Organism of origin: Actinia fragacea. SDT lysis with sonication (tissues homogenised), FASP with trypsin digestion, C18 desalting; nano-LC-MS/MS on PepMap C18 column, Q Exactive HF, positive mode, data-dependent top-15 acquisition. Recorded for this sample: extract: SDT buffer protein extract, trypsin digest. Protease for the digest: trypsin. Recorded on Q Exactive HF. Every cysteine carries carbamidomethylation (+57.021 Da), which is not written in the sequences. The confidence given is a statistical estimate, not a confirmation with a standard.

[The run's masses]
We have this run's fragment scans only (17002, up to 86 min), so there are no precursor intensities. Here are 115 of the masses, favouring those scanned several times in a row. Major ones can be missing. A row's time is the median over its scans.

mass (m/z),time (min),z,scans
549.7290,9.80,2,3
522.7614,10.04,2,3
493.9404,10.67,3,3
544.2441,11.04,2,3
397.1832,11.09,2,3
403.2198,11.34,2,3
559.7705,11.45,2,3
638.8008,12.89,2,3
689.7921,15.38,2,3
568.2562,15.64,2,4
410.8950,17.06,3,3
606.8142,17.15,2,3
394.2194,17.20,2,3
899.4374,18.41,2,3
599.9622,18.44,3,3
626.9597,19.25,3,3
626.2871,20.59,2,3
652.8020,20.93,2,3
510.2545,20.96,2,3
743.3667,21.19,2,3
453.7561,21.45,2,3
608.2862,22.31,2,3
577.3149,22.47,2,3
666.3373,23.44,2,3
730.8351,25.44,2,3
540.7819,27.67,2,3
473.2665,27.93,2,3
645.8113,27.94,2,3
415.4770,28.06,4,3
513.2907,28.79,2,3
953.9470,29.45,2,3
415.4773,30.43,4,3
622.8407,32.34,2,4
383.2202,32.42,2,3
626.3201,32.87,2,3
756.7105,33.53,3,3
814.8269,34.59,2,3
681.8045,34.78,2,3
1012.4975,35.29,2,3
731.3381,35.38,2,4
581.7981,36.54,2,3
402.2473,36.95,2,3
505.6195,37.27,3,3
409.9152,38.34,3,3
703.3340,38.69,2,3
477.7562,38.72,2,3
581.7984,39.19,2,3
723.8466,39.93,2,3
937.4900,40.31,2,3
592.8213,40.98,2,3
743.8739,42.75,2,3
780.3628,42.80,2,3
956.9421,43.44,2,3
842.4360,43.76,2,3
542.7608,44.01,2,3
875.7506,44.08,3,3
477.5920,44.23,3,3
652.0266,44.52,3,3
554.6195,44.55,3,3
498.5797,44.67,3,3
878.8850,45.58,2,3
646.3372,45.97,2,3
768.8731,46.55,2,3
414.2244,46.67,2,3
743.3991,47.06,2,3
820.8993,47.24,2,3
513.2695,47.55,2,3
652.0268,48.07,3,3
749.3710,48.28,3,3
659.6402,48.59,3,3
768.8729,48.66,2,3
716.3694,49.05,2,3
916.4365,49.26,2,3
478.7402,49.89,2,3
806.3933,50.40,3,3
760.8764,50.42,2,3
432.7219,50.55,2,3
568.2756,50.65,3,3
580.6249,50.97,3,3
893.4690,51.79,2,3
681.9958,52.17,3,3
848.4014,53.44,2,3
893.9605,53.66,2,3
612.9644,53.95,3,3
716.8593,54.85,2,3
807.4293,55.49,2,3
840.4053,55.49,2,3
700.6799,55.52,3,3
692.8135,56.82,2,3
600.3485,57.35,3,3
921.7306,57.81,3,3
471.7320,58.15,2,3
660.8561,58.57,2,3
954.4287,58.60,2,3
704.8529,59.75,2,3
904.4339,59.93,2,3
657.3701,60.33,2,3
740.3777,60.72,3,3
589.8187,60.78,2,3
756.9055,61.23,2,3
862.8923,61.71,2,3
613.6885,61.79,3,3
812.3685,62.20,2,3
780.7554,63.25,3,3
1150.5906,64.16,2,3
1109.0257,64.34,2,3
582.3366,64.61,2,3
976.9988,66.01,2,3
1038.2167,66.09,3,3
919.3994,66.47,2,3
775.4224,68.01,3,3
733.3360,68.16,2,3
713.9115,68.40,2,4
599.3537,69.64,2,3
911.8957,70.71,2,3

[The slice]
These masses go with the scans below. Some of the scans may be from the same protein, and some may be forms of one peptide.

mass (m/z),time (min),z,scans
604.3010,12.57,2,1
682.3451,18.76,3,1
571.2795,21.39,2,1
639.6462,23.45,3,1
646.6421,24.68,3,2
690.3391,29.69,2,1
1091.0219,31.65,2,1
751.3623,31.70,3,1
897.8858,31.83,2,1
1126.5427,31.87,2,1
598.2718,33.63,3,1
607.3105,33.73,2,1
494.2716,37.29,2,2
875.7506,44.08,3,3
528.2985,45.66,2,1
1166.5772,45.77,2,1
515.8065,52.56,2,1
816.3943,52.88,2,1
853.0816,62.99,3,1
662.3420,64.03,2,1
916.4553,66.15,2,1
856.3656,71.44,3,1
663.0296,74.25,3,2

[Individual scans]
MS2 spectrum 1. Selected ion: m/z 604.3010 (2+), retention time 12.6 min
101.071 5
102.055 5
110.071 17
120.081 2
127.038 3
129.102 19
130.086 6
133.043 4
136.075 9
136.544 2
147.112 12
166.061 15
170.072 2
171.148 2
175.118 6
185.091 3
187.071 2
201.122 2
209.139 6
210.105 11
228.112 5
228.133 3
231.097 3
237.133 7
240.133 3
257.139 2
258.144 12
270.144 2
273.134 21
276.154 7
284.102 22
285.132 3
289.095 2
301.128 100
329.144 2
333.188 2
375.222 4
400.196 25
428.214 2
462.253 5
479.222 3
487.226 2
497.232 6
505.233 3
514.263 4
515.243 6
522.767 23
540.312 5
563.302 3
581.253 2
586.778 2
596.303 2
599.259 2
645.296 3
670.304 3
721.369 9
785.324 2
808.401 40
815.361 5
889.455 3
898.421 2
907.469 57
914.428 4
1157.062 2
ID: YHVSGTTSVEK - confident
Peak identities: 147.112: y1; 276.154: y2; 375.222: y3; 462.253: y4; 563.302: y5; 721.369: y7; 808.401: y8; 907.469: y9; 522.767: y10²⁺; 301.128: b2; 400.196: b3; 487.226: b4; 645.296: b6; 129.102: y1-H2O; 130.086: y1-NH3; 258.144: y2-H2O; 889.455: y9-H2O; 815.361: b8-H2O; 914.428: b9-H2O; 273.134: a2; 209.139: internal HV-CO; 237.133: internal HV; 102.055: imm. E; 110.071: imm. H; 136.075: imm. Y

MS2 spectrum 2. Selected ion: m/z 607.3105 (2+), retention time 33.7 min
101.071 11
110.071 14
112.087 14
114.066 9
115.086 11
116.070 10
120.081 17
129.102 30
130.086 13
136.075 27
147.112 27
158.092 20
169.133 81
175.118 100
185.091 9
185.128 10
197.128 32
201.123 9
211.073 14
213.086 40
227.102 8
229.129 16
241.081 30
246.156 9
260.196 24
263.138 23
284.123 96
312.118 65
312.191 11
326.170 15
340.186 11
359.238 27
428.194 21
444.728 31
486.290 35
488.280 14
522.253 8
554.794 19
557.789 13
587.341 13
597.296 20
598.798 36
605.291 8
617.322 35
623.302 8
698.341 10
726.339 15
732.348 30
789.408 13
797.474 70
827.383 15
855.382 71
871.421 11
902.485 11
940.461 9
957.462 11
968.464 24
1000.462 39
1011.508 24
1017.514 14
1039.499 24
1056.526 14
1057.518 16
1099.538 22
ID: PVERDEEIAR - confident
Peak identities: 175.118: y1; 246.156: y2; 359.238: y3; 488.280: y4; 617.322: y5; 732.348: y6; 444.728: y7²⁺; 197.128: b2; 326.170: b3; 597.296: b5; 726.339: b6; 855.382: b7; 428.194: b7²⁺; 968.464: b8; 1039.499: b9; 158.092: y1-NH3; 229.129: y2-NH3; 871.421: y7-NH3; 1000.462: y8-NH3; 1099.538: y9-NH3; 169.133: a2; 698.341: a6; 827.383: a7; 1011.508: a9; 598.798: precursor-NH3²⁺; 185.128: internal IA; 112.087: imm. R-NH3

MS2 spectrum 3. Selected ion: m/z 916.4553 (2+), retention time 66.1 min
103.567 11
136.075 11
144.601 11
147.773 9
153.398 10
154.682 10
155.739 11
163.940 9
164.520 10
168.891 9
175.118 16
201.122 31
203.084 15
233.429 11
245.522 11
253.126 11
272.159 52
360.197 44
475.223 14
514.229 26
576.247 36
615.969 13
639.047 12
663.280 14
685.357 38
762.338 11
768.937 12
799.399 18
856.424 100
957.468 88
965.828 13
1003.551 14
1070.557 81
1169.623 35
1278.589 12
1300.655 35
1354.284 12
ID: SLAMEMVLTGNPIDANR - confident
Peak identities: 175.118: y1; 360.197: y3; 475.223: y4; 685.357: y6; 799.399: y7; 856.424: y8; 957.468: y9; 1070.557: y10; 1169.623: y11; 1300.655: y12; 201.122: b2; 272.159: b3; 663.280: b6; 762.338: b7; 514.229: b5-H2O; 203.084: internal AM

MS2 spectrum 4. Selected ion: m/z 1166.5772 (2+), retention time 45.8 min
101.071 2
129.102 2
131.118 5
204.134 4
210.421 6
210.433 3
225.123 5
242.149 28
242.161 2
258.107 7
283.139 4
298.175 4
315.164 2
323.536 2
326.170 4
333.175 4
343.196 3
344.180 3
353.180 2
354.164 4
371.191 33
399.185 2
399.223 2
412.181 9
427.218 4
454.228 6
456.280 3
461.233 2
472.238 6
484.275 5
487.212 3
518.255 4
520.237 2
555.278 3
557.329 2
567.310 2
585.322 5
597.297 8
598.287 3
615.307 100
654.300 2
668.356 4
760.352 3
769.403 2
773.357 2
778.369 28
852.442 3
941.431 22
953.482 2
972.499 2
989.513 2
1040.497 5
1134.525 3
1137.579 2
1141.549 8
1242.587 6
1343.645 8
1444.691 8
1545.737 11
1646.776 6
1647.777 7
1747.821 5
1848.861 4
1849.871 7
ID: LQEITTTTTTTTVYYPGQEGK - confident
Peak identities: 204.134: y2; 333.175: y3; 461.233: y4; 518.255: y5; 615.307: y6; 778.369: y7; 941.431: y8; 1040.497: y9; 1141.549: y10; 1242.587: y11; 1343.645: y12; 1444.691: y13; 1545.737: y14; 1646.776: y15; 1747.821: y16; 1848.861: y17; 242.149: b2; 371.191: b3; 484.275: b4; 585.322: b5; 989.513: b9; 129.102: y1-H2O; 315.164: y3-H2O; 597.297: y6-H2O; 598.287: y6-NH3; 760.352: y7-H2O; 225.123: b2-NH3; 353.180: b3-H2O; 354.164: b3-NH3; 567.310: b5-H2O; 668.356: b6-H2O; 769.403: b7-H2O; 343.196: a3; 456.280: a4; 557.329: a5; 258.107: internal QE; 283.139: internal PGQ; 326.170: internal EIT-H2O; 344.180: internal EIT; 412.181: internal PGQE; 472.238: internal QEIT; 101.071: imm. Q; 1647.777: y15 isotope; 1849.871: y17 isotope

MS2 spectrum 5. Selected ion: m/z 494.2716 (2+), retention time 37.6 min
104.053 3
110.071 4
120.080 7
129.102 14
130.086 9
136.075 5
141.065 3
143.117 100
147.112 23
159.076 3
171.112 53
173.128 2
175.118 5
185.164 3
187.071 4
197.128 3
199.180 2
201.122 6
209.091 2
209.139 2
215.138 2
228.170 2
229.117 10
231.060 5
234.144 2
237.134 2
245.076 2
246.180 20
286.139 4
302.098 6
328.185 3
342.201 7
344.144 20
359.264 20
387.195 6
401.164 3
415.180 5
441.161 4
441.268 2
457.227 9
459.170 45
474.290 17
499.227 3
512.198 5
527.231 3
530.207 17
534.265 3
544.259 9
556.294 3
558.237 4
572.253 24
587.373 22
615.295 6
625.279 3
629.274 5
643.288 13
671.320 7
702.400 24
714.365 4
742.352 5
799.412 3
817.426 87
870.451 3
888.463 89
ID: VADDLDLVK - confident
Peak identities: 147.112: y1; 246.180: y2; 359.264: y3; 474.290: y4; 587.373: y5; 702.400: y6; 817.426: y7; 888.463: y8; 171.112: b2; 286.139: b3; 401.164: b4; 629.274: b6; 742.352: b7; 129.102: y1-H2O; 130.086: y1-NH3; 228.170: y2-H2O; 799.412: y7-H2O; 870.451: y8-H2O; 143.117: a2; 714.365: a7; 159.076: internal AD-CO; 187.071: internal AD; 201.122: internal DL-CO; 229.117: internal DL; 231.060: internal DD; 302.098: internal ADD; 328.185: internal DLV; 342.201: internal LDL; 344.144: internal DDL; 415.180: internal ADDL; 441.268: internal LDLV; 457.227: internal DLDL; 459.170: internal DDLD

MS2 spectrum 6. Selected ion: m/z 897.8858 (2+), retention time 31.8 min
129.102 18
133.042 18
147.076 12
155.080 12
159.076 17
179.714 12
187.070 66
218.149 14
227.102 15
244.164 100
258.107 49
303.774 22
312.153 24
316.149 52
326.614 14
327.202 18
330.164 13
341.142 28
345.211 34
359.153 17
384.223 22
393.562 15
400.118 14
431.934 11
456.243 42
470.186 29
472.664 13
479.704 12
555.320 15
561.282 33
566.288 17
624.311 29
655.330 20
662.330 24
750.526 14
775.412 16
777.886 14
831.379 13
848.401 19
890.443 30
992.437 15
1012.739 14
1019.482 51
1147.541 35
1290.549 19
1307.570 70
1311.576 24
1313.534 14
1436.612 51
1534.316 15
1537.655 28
ID: DAATECQEDLTSETPK - confident
Peak identities: 244.164: y2; 345.211: y3; 561.282: y5; 662.330: y6; 775.412: y7; 890.443: y8; 1019.482: y9; 1147.541: y10; 1307.570: y11; 1436.612: y12; 1537.655: y13; 187.070: b2; 258.107: b3; 359.153: b4; 129.102: y1-H2O; 327.202: y3-H2O; 456.243: y4-H2O; 1290.549: y11-NH3; 341.142: b4-H2O; 470.186: b5-H2O; 159.076: a2; 312.153: internal DLT-H2O; 330.164: internal DLT; 133.042: imm. C(cam)

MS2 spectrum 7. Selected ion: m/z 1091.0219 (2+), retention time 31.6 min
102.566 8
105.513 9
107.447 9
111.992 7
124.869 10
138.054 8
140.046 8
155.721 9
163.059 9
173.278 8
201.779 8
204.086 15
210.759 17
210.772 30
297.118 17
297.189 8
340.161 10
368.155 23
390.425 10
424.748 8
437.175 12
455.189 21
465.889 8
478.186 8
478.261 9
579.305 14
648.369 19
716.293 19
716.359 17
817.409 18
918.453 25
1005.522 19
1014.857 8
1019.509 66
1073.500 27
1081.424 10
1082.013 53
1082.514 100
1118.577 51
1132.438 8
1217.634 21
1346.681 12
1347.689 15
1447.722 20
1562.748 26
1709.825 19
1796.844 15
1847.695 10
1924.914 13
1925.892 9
ID: QQGASFDTEVVTTTHTTTTR - confident
Peak identities: 478.261: y4; 579.305: y5; 716.359: y6; 817.409: y7; 918.453: y8; 1019.509: y9; 1118.577: y10; 1217.634: y11; 1346.681: y12; 1447.722: y13; 1562.748: y14; 1709.825: y15; 1796.844: y16; 1924.914: y18; 297.118: b3-NH3; 368.155: b4-NH3; 455.189: b5-NH3; 716.293: b7-H2O; 1082.013: precursor-H2O²⁺; 1082.514: precursor-NH3²⁺; 340.161: internal TTH; 1347.689: y12 isotope

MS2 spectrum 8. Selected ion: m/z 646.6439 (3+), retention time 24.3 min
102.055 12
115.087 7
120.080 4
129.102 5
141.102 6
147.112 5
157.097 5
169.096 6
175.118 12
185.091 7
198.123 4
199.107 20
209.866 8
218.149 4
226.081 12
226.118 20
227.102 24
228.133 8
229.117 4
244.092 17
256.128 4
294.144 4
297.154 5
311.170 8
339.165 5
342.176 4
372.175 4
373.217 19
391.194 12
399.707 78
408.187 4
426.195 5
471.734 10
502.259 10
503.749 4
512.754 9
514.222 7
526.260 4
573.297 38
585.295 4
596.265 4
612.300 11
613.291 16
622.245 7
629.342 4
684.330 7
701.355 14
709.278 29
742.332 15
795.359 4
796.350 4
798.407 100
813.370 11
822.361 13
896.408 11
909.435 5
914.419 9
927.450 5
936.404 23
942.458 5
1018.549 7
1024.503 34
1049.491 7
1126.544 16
ID: SPAGSNVEATPEPQAEPTR - confident
Peak identities: 175.118: y1; 373.217: y3; 502.259: y4; 573.297: y5; 701.355: y6; 798.407: y7; 399.707: y7²⁺; 927.450: y8; 1024.503: y9; 512.754: y9²⁺; 185.091: b2; 256.128: b3; 514.222: b6; 613.291: b7; 742.332: b8; 813.370: b9; 914.419: b10; 684.330: y6-NH3; 342.176: y6-H2O²⁺; 391.194: y7-NH3²⁺; 909.435: y8-H2O; 503.749: y9-H2O²⁺; 596.265: b7-NH3; 795.359: b9-H2O; 796.350: b9-NH3; 896.408: b10-H2O; 157.097: a2; 228.133: a3; 585.295: a7; 141.102: internal PA-CO; 169.096: internal PA; 198.123: internal PQ-CO; 199.107: internal TP; 226.118: internal PQ; 227.102: internal PE; 229.117: internal VE; 297.154: internal PQA; 426.195: internal EPQA; 526.260: internal PAGSNV; 102.055: imm. E

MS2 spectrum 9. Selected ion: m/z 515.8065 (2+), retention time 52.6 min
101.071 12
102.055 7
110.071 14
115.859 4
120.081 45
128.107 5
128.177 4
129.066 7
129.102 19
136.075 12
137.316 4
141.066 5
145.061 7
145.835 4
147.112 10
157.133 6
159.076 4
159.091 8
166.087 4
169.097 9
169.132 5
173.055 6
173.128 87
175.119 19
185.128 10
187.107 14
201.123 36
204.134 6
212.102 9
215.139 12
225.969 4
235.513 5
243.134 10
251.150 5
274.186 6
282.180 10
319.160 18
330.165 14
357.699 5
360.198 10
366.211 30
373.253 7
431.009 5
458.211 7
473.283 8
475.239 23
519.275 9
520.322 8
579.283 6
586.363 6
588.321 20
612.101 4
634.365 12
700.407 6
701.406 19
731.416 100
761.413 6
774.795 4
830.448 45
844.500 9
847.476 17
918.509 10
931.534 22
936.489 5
ID: VSLPNFVVR - confident
Peak identities: 175.119: y1; 274.186: y2; 373.253: y3; 520.322: y4; 634.365: y5; 731.416: y6; 366.211: y6²⁺; 844.500: y7; 931.534: y8; 187.107: b2; 357.699: y6-NH3²⁺; 169.097: b2-H2O; 282.180: b3-H2O; 120.081: imm. F

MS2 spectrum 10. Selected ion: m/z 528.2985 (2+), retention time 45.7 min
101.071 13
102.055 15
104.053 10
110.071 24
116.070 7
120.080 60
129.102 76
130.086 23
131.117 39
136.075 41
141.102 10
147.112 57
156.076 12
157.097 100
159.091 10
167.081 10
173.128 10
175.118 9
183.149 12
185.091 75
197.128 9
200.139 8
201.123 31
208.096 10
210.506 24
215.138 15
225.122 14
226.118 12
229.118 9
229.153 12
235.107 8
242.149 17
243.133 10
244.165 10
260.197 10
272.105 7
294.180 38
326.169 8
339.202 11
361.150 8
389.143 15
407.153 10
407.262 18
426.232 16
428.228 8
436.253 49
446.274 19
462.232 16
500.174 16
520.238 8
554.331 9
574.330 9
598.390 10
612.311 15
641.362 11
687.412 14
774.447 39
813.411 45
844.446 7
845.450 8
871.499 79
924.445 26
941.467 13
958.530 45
ID: PSPSIQWLK - confident
Peak identities: 147.112: y1; 260.197: y2; 446.274: y3; 574.330: y4; 687.412: y5; 774.447: y6; 871.499: y7; 436.253: y7²⁺; 958.530: y8; 185.091: b2; 129.102: y1-H2O; 130.086: y1-NH3; 167.081: b2-H2O; 157.097: a2; 426.232: internal PSIQ; 428.228: internal IQW; 612.311: internal PSIQW; 101.071: imm. Q; 159.091: imm. W

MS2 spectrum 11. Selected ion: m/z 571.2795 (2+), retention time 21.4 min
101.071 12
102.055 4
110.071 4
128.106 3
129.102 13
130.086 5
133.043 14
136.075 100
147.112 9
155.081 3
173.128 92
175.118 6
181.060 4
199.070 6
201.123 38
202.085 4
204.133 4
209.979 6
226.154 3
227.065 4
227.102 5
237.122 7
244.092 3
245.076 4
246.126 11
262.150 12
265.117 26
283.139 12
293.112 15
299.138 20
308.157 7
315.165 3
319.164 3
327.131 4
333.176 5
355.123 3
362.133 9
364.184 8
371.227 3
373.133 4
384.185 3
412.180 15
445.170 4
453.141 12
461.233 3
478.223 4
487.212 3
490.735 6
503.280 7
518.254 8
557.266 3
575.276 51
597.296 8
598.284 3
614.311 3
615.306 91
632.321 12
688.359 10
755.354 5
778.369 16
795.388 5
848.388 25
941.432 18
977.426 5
Relative to scan 4, this peptide measures about 1190.60 Da lighter. Shared peaks include that scan's y2, y3, y4, y5, y6, y7 and y8.
ID: TVYYPGQEGK - confident
Peak identities: 147.112: y1; 204.133: y2; 333.176: y3; 461.233: y4; 518.254: y5; 615.306: y6; 308.157: y6²⁺; 778.369: y7; 941.432: y8; 201.123: b2; 364.184: b3; 129.102: y1-H2O; 130.086: y1-NH3; 315.165: y3-H2O; 597.296: y6-H2O; 598.284: y6-NH3; 977.426: b9-H2O; 173.128: a2; 155.081: internal PG; 283.139: internal PGQ; 299.138: internal YY-CO; 327.131: internal YY; 412.180: internal PGQE; 101.071: imm. Q; 102.055: imm. E; 136.075: imm. Y

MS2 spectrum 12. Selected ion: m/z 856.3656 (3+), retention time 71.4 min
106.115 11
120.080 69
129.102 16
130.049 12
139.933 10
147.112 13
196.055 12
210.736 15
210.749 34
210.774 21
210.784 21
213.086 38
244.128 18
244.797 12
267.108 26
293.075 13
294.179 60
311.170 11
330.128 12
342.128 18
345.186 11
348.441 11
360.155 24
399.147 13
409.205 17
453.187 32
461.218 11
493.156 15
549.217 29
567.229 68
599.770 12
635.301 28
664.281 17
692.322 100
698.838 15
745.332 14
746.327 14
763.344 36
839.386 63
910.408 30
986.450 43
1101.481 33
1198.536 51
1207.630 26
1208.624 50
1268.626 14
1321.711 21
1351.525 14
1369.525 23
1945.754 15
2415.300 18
ID: EHWNPVFDDDNPDFFGPEDFK - confident
Peak identities: 147.112: y1; 294.179: y2; 409.205: y3; 635.301: y5; 692.322: y6; 839.386: y7; 986.450: y8; 1101.481: y9; 1198.536: y10; 599.770: y10²⁺; 267.108: b2; 453.187: b3; 567.229: b4; 664.281: b5; 763.344: b6; 910.408: b7; 1369.525: b11; 129.102: y1-H2O; 549.217: b4-H2O; 745.332: b6-H2O; 746.327: b6-NH3; 1351.525: b11-H2O; 213.086: internal PD; 311.170: internal NPV; 342.128: internal PED; 360.155: internal PDF; 399.147: internal GPED; 493.156: internal FDDD; 120.080: imm. F

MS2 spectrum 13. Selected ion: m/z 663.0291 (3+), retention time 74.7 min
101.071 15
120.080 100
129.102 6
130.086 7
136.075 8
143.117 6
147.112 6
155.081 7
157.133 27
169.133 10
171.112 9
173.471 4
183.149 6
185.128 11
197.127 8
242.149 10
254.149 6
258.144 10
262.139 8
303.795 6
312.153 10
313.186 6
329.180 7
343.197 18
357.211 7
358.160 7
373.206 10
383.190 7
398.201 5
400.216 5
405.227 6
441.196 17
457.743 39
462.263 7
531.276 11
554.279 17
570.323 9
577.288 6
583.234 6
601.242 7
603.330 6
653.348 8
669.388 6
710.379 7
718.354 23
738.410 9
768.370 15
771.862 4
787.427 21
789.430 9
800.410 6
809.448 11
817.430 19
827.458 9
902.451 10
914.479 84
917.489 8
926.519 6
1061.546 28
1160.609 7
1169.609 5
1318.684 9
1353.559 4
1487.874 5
ID: ALQSGLVSAVFPVDELVN[Deamidated]K - confident
Peak identities: 147.112: y1; 262.139: y2; 603.330: y5; 718.354: y6; 817.430: y7; 914.479: y8; 457.743: y8²⁺; 1061.546: y9; 531.276: y9²⁺; 1160.609: y10; 1318.684: y12; 185.128: b2; 313.186: b3; 400.216: b4; 570.323: b6; 669.388: b7; 827.458: b9; 926.519: b10; 129.102: y1-H2O; 130.086: y1-NH3; 343.197: y3-H2O; 383.190: b4-NH3; 738.410: b8-H2O; 809.448: b9-H2O; 157.133: a2; 143.117: internal GL-CO; 169.133: internal PV-CO; 171.112: internal GL; 197.127: internal PV; 242.149: internal LQ; 258.144: internal SGL; 312.153: internal PVD; 329.180: internal LQS; 357.211: internal SGLV; 358.160: internal DEL; 441.196: internal PVDE; 554.279: internal PVDEL; 653.348: internal PVDELV; 101.071: imm. Q; 120.080: imm. F

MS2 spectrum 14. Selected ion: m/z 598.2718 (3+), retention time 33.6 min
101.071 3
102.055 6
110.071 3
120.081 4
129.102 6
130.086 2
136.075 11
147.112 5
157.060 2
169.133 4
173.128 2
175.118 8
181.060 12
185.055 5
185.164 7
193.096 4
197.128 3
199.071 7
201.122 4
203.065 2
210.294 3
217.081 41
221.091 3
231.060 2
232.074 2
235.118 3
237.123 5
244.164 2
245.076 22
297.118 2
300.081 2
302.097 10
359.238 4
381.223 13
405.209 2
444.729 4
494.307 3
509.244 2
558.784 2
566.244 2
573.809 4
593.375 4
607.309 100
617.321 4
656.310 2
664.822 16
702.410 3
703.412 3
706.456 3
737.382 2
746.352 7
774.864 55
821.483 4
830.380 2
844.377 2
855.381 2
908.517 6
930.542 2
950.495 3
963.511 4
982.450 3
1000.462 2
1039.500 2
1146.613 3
Relative to scan 2, the neutral mass is about 579.19 Da heavier. The peaks in common include that scan's y1, y3, y5 and y7²⁺.
ID: DEGYDPVERDEEIAR - confident
Peak identities: 175.118: y1; 359.238: y3; 617.321: y5; 444.729: y7²⁺; 509.244: y8²⁺; 558.784: y9²⁺; 607.309: y10²⁺; 664.822: y11²⁺; 746.352: y12²⁺; 774.864: y13²⁺; 245.076: b2; 302.097: b3; 1000.462: y8-NH3; 656.310: y11-NH3²⁺; 830.380: y14-H2O²⁺; 217.081: a2; 169.133: internal PV-CO; 193.096: internal GY-CO; 197.128: internal PV; 221.091: internal GY; 102.055: imm. E; 136.075: imm. Y

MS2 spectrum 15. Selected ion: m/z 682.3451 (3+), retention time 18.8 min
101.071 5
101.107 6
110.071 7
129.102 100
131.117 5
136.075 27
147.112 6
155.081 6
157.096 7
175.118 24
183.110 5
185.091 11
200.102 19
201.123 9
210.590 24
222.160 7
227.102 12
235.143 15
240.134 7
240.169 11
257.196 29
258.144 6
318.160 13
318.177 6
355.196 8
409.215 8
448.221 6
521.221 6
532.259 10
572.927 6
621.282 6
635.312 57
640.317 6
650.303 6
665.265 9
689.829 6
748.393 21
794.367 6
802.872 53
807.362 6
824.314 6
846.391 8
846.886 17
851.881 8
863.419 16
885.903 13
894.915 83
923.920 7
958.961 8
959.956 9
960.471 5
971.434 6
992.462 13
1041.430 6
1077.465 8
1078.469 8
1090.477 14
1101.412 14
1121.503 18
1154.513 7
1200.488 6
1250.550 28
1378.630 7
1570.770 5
ID: KKPSPEKEEEDLPEYAR - confident
Peak identities: 175.118: y1; 409.215: y3; 635.312: y5; 318.160: y5²⁺; 748.393: y6; 863.419: y7; 992.462: y8; 1121.503: y9; 1250.550: y10; 1378.630: y11; 689.829: y11²⁺; 802.872: y13²⁺; 846.391: y14²⁺; 894.915: y15²⁺; 958.961: y16²⁺; 257.196: b2; 129.102: b2²⁺; 794.367: y13-NH3²⁺; 885.903: y15-H2O²⁺; 240.169: b2-NH3; 640.317: b11-H2O²⁺; 101.107: a1; 157.096: internal PS-CO; 185.091: internal PS; 227.102: internal PE; 240.134: internal EK-H2O; 258.144: internal EK; 355.196: internal PEK; 136.075: imm. Y

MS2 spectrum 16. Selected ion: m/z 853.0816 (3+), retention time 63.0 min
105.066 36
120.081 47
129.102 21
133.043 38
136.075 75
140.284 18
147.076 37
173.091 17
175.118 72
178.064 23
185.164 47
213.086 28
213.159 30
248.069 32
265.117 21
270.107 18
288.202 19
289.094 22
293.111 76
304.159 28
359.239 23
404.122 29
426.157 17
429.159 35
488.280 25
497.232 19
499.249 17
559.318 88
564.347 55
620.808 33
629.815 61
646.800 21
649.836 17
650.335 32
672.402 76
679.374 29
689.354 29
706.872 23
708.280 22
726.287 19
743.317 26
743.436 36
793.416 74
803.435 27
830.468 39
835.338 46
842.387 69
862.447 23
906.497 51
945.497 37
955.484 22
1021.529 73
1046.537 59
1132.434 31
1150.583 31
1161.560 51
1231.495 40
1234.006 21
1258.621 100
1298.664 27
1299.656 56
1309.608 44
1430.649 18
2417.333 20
ID: LVDEDGNVIATGDPDTDSAIAEAIR - confident
Peak identities: 175.118: y1; 288.202: y2; 359.239: y3; 488.280: y4; 559.318: y5; 672.402: y6; 743.436: y7; 830.468: y8; 945.497: y9; 1046.537: y10; 1161.560: y11; 1258.621: y12; 629.815: y12²⁺; 213.159: b2; 743.317: b7; 842.387: b8; 620.808: y12-H2O²⁺; 726.287: b7-NH3; 185.164: a2; 270.107: internal GDP; 429.159: internal DPDT

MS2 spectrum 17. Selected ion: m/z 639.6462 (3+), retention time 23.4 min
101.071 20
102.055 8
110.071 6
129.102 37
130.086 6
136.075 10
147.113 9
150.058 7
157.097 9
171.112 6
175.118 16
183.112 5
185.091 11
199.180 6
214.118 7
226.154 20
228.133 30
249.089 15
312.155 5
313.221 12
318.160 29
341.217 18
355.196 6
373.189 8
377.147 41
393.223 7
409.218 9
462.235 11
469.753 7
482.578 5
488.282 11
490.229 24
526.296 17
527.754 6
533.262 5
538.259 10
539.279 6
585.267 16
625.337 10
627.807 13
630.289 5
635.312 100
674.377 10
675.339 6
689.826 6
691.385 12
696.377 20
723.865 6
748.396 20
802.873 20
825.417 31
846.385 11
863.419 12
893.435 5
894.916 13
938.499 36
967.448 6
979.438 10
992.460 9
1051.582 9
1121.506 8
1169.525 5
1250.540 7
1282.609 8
Compared with scan 15, this peptide measures about 128.10 Da lighter. The peaks in common include scan 15's y7, y8, y9, y10, y11²⁺, y13²⁺, y14²⁺ and y15²⁺.
ID: KPSPEKEEEDLPEYAR - confident
Peak identities: 175.118: y1; 409.218: y3; 538.259: y4; 635.312: y5; 318.160: y5²⁺; 748.396: y6; 863.419: y7; 992.460: y8; 1121.506: y9; 1250.540: y10; 689.826: y11²⁺; 802.873: y13²⁺; 846.385: y14²⁺; 894.916: y15²⁺; 226.154: b2; 157.097: b3²⁺; 539.279: b5; 527.754: b9²⁺; 1169.525: b10; 585.267: b10²⁺; 1282.609: b11; 185.091: internal PS; 355.196: internal PEK; 102.055: imm. E; 136.075: imm. Y

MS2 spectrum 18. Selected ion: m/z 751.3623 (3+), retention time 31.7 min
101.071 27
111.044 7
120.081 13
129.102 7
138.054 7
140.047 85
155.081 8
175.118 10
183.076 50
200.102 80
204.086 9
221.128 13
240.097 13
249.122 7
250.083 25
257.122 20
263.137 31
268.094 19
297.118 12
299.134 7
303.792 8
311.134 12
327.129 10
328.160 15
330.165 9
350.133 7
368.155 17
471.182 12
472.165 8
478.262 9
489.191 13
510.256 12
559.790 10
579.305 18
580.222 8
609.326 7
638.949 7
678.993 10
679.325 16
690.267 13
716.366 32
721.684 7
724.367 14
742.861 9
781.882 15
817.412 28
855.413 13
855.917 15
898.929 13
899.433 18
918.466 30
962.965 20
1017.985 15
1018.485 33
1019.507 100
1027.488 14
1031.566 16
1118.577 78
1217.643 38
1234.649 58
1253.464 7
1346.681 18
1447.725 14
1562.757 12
Relative to scan 7, the neutral mass is about 71.04 Da heavier. Shared peaks include scan 7's y7, y8, y9, y10, y11, y12, y13 and y14.
ID: AQQGASFDTEVVTTTHTTTTR - confident
Peak identities: 175.118: y1; 478.262: y4; 579.305: y5; 716.366: y6; 817.412: y7; 918.466: y8; 1019.507: y9; 510.256: y9²⁺; 1118.577: y10; 559.790: y10²⁺; 1217.643: y11; 609.326: y11²⁺; 1346.681: y12; 1447.725: y13; 724.367: y13²⁺; 1562.757: y14; 781.882: y14²⁺; 855.413: y15²⁺; 898.929: y16²⁺; 962.965: y18²⁺; 200.102: b2; 328.160: b3; 1017.985: y19-H2O²⁺; 1018.485: y19-NH3²⁺; 183.076: b2-NH3; 311.134: b3-NH3; 368.155: b4-NH3; 257.122: internal QQ; 330.165: internal TEV; 350.133: internal SFD; 101.071: imm. Q; 120.081: imm. F; 855.917: y15²⁺ isotope; 899.433: y16²⁺ isotope

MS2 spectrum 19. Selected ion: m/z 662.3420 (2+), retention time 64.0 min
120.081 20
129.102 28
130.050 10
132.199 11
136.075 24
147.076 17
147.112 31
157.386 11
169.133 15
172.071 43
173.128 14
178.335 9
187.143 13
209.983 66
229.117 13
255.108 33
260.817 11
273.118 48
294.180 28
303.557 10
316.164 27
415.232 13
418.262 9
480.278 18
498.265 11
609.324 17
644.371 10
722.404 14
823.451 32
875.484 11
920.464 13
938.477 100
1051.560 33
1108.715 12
ID: GNTIDTLESVFK - confident
Peak identities: 147.112: y1; 294.180: y2; 480.278: y4; 609.324: y5; 722.404: y6; 823.451: y7; 938.477: y8; 1051.560: y9; 172.071: b2; 273.118: b3; 129.102: y1-H2O; 920.464: y8-H2O; 255.108: b3-H2O; 229.117: internal ID; 120.081: imm. F

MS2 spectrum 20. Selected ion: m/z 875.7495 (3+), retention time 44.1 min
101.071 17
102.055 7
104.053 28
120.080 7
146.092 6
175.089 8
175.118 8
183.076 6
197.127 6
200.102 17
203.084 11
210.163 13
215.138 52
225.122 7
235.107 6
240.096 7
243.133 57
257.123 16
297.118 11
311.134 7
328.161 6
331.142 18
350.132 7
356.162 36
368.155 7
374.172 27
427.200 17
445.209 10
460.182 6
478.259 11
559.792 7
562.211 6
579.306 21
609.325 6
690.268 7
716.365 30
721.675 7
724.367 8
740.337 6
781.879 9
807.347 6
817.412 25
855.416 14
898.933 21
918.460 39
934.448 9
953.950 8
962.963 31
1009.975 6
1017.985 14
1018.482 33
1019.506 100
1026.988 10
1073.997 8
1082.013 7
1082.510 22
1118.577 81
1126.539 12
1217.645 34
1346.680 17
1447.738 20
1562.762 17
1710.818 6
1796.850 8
Relative to scan 18, the neutral mass is about 373.16 Da heavier. Recurring here: that scan's y12, y13, y13²⁺, y14, y14²⁺, y15²⁺, y16²⁺ and y18²⁺.
ID: EIMAQQGASFDTEVVTTTHTTTTR - confident
Peak identities: 175.118: y1; 478.259: y4; 579.306: y5; 716.365: y6; 817.412: y7; 918.460: y8; 1019.506: y9; 1118.577: y10; 559.792: y10²⁺; 1217.645: y11; 609.325: y11²⁺; 1346.680: y12; 1447.738: y13; 724.367: y13²⁺; 1562.762: y14; 781.879: y14²⁺; 855.416: y15²⁺; 1796.850: y16; 898.933: y16²⁺; 934.448: y17²⁺; 962.963: y18²⁺; 1026.988: y19²⁺; 1126.539: y21²⁺; 243.133: b2; 374.172: b3; 445.209: b4; 953.950: y18-H2O²⁺; 1017.985: y19-H2O²⁺; 1018.482: y19-NH3²⁺; 1082.013: y20-H2O²⁺; 1082.510: y20-NH3²⁺; 225.122: b2-H2O; 356.162: b3-H2O; 427.200: b4-H2O; 740.337: b7-H2O; 102.055: a1; 215.138: a2; 175.089: internal MA-CO; 200.102: internal AQ; 203.084: internal MA; 235.107: internal SF; 257.123: internal QQ; 328.161: internal AQQ; 331.142: internal MAQ; 350.132: internal SFD; 101.071: imm. Q; 104.053: imm. M; 120.080: imm. F

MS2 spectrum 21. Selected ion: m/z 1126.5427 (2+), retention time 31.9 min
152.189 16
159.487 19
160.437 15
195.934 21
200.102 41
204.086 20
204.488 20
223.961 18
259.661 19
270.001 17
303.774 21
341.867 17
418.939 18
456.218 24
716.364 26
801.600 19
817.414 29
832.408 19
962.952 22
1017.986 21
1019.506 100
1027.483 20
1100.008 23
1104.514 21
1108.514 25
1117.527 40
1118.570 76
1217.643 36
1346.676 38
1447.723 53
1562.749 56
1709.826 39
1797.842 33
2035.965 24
Same neutral mass as scan 18, at another charge and at about the same time. The peaks in common include scan 18's y7, y9, y10, y11, y12, y13, y14 and y18²⁺.
ID: AQQGASFDTEVVTTTHTTTTR - confident
Peak identities: 716.364: y6; 817.414: y7; 1019.506: y9; 1118.570: y10; 1217.643: y11; 1346.676: y12; 1447.723: y13; 1562.749: y14; 1709.826: y15; 962.952: y18²⁺; 200.102: b2; 456.218: b5; 2035.965: y19-NH3; 1017.986: y19-H2O²⁺; 1117.527: precursor-H2O²⁺

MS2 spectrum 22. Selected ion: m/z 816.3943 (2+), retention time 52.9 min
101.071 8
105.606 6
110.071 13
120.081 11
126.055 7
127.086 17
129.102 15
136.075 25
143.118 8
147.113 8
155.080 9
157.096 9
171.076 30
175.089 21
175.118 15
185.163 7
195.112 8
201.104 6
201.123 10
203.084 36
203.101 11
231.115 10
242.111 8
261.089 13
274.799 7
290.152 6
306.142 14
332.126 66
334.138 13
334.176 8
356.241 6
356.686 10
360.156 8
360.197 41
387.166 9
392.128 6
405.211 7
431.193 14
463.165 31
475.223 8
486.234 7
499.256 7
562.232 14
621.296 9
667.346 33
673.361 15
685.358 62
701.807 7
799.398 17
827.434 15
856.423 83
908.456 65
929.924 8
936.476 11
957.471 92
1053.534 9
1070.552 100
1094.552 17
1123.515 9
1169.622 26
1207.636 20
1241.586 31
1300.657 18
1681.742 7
Against scan 3, the neutral mass is about 200.12 Da lighter. Recurring here: that scan's y4, y6, y7, y8, y9, y10, y11 and y12. Shifted by that mass: scan 3's b6 to 463.165 (b4 here).
ID: AMEMVLTGNPIDANR - confident
Peak identities: 175.118: y1; 360.197: y3; 475.223: y4; 685.358: y6; 799.398: y7; 856.423: y8; 957.471: y9; 1070.552: y10; 1169.622: y11; 1300.657: y12; 203.084: b2; 332.126: b3; 463.165: b4; 562.232: b5; 667.346: y6-H2O; 1053.534: y10-NH3; 175.089: a2; 231.115: internal MV; 261.089: internal ME; 360.156: internal EMV; 392.128: internal MEM

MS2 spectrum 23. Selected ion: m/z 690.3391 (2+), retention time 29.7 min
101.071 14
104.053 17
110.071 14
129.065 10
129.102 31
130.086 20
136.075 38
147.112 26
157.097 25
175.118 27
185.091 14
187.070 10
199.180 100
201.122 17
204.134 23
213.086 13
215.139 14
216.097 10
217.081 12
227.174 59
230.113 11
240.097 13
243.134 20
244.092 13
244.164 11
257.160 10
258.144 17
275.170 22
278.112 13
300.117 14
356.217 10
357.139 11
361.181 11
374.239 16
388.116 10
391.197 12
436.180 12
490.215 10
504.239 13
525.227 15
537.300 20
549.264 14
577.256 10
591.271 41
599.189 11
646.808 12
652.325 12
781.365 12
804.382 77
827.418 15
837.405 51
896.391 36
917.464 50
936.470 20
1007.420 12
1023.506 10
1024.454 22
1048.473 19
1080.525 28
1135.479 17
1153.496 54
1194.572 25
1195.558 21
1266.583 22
ID: ILEQDEDYVQK - confident
Peak identities: 147.112: y1; 275.170: y2; 374.239: y3; 537.300: y4; 652.325: y5; 781.365: y6; 896.391: y7; 1024.454: y8; 1153.496: y9; 577.256: y9²⁺; 1266.583: y10; 227.174: b2; 356.217: b3; 129.102: y1-H2O; 130.086: y1-NH3; 257.160: y2-H2O; 258.144: y2-NH3; 1007.420: y8-NH3; 1135.479: y9-H2O; 199.180: a2; 391.197: internal YVQ; 101.071: imm. Q; 136.075: imm. Y

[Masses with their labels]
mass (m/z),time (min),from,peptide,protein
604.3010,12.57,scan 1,YHVSGTTSVEK,receptor protein-tyrosine kinase (A0A6P8H4Q2)
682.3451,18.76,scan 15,KKPSPEKEEEDLPEYAR,Nucleobindin-2-like (A0A6P8IEY0)
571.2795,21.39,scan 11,TVYYPGQEGK,Band 4.1-like protein 1 (A0A6P8HGD4)
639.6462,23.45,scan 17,KPSPEKEEEDLPEYAR,Nucleobindin-2-like (A0A6P8IEY0)
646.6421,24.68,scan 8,SPAGSNVEATPEPQAEPTR,Band 4.1-like protein 1 (A0A6P8HGD4)
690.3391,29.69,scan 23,ILEQDEDYVQK,Nucleobindin-2-like (A0A6P8IEY0)
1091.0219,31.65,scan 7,QQGASFDTEVVTTTHTTTTR,Band 4.1-like protein 1 (A0A6P8HGD4)
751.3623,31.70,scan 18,AQQGASFDTEVVTTTHTTTTR,Band 4.1-like protein 1 (A0A6P8HGD4)
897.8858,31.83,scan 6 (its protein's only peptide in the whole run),DAATECQEDLTSETPK,Uncharacterized protein LOC116287253 isoform X1 (A0A6P8H2A9) (rests on one peptide)
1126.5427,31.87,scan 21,AQQGASFDTEVVTTTHTTTTR,Band 4.1-like protein 1 (A0A6P8HGD4)
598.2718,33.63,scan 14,DEGYDPVERDEEIAR,Nucleobindin-2-like (A0A6P8IEY0)
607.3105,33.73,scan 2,PVERDEEIAR,Nucleobindin-2-like (A0A6P8IEY0)
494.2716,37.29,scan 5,VADDLDLVK,Nucleobindin-2-like (A0A6P8IEY0)
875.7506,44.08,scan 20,EIMAQQGASFDTEVVTTTHTTTTR,Band 4.1-like protein 1 (A0A6P8HGD4)
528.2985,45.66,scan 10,PSPSIQWLK,receptor protein-tyrosine kinase (A0A6P8H4Q2)
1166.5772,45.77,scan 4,LQEITTTTTTTTVYYPGQEGK,Band 4.1-like protein 1 (A0A6P8HGD4)
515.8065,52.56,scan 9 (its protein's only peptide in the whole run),VSLPNFVVR,Proteasome subunit beta (A0A6P8HAD0) (rests on one peptide)
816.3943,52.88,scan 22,AMEMVLTGNPIDANR,"Enoyl-CoA hydratase, mitochondrial (A0A6P8IBE5)"
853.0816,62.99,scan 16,LVDEDGNVIATGDPDTDSAIAEAIR,Band 4.1-like protein 1 (A0A6P8HGD4)
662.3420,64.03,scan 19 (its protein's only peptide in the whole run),GNTIDTLESVFK,NudC domain-containing protein 1 (A0A6P8I5Q9) (rests on one peptide)
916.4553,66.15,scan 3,SLAMEMVLTGNPIDANR,"Enoyl-CoA hydratase, mitochondrial (A0A6P8IBE5)"
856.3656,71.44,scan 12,EHWNPVFDDDNPDFFGPEDFK,Nucleobindin-2-like (A0A6P8IEY0)
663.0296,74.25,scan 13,ALQSGLVSAVFPVDELVN[Deamidated]K,"Enoyl-CoA hydratase, mitochondrial (A0A6P8IBE5)"

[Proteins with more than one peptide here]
- Scans 1 and 10: 2 peptides of receptor protein-tyrosine kinase (LOC116287949, A0A6P8H4Q2, Actinia tenebrosa). These scans cover residues 366-376 and 1753-1761 of its 3186 residues.
- Scans 2, 5, 12, 14, 15, 17 and 23: 7 peptides of Nucleobindin-2-like (LOC116300255, A0A6P8IEY0, Actinia tenebrosa). These scans cover residues 28-44, 52-62, 76-84, 120-140 and 267-281 of its 373 residues.
- Scans 3, 13 and 22: 3 peptides of Enoyl-CoA hydratase, mitochondrial (LOC116298439, A0A6P8IBE5, Actinia tenebrosa). These scans cover residues 190-225 of its 294 residues.
- Scans 4, 7, 8, 11, 16, 18, 20 and 21: 7 peptides of Band 4.1-like protein 1 (LOC116288924, A0A6P8HGD4, Actinia tenebrosa). These scans cover residues 432-452, 649-667, 853-876 and 890-914 of its 938 residues.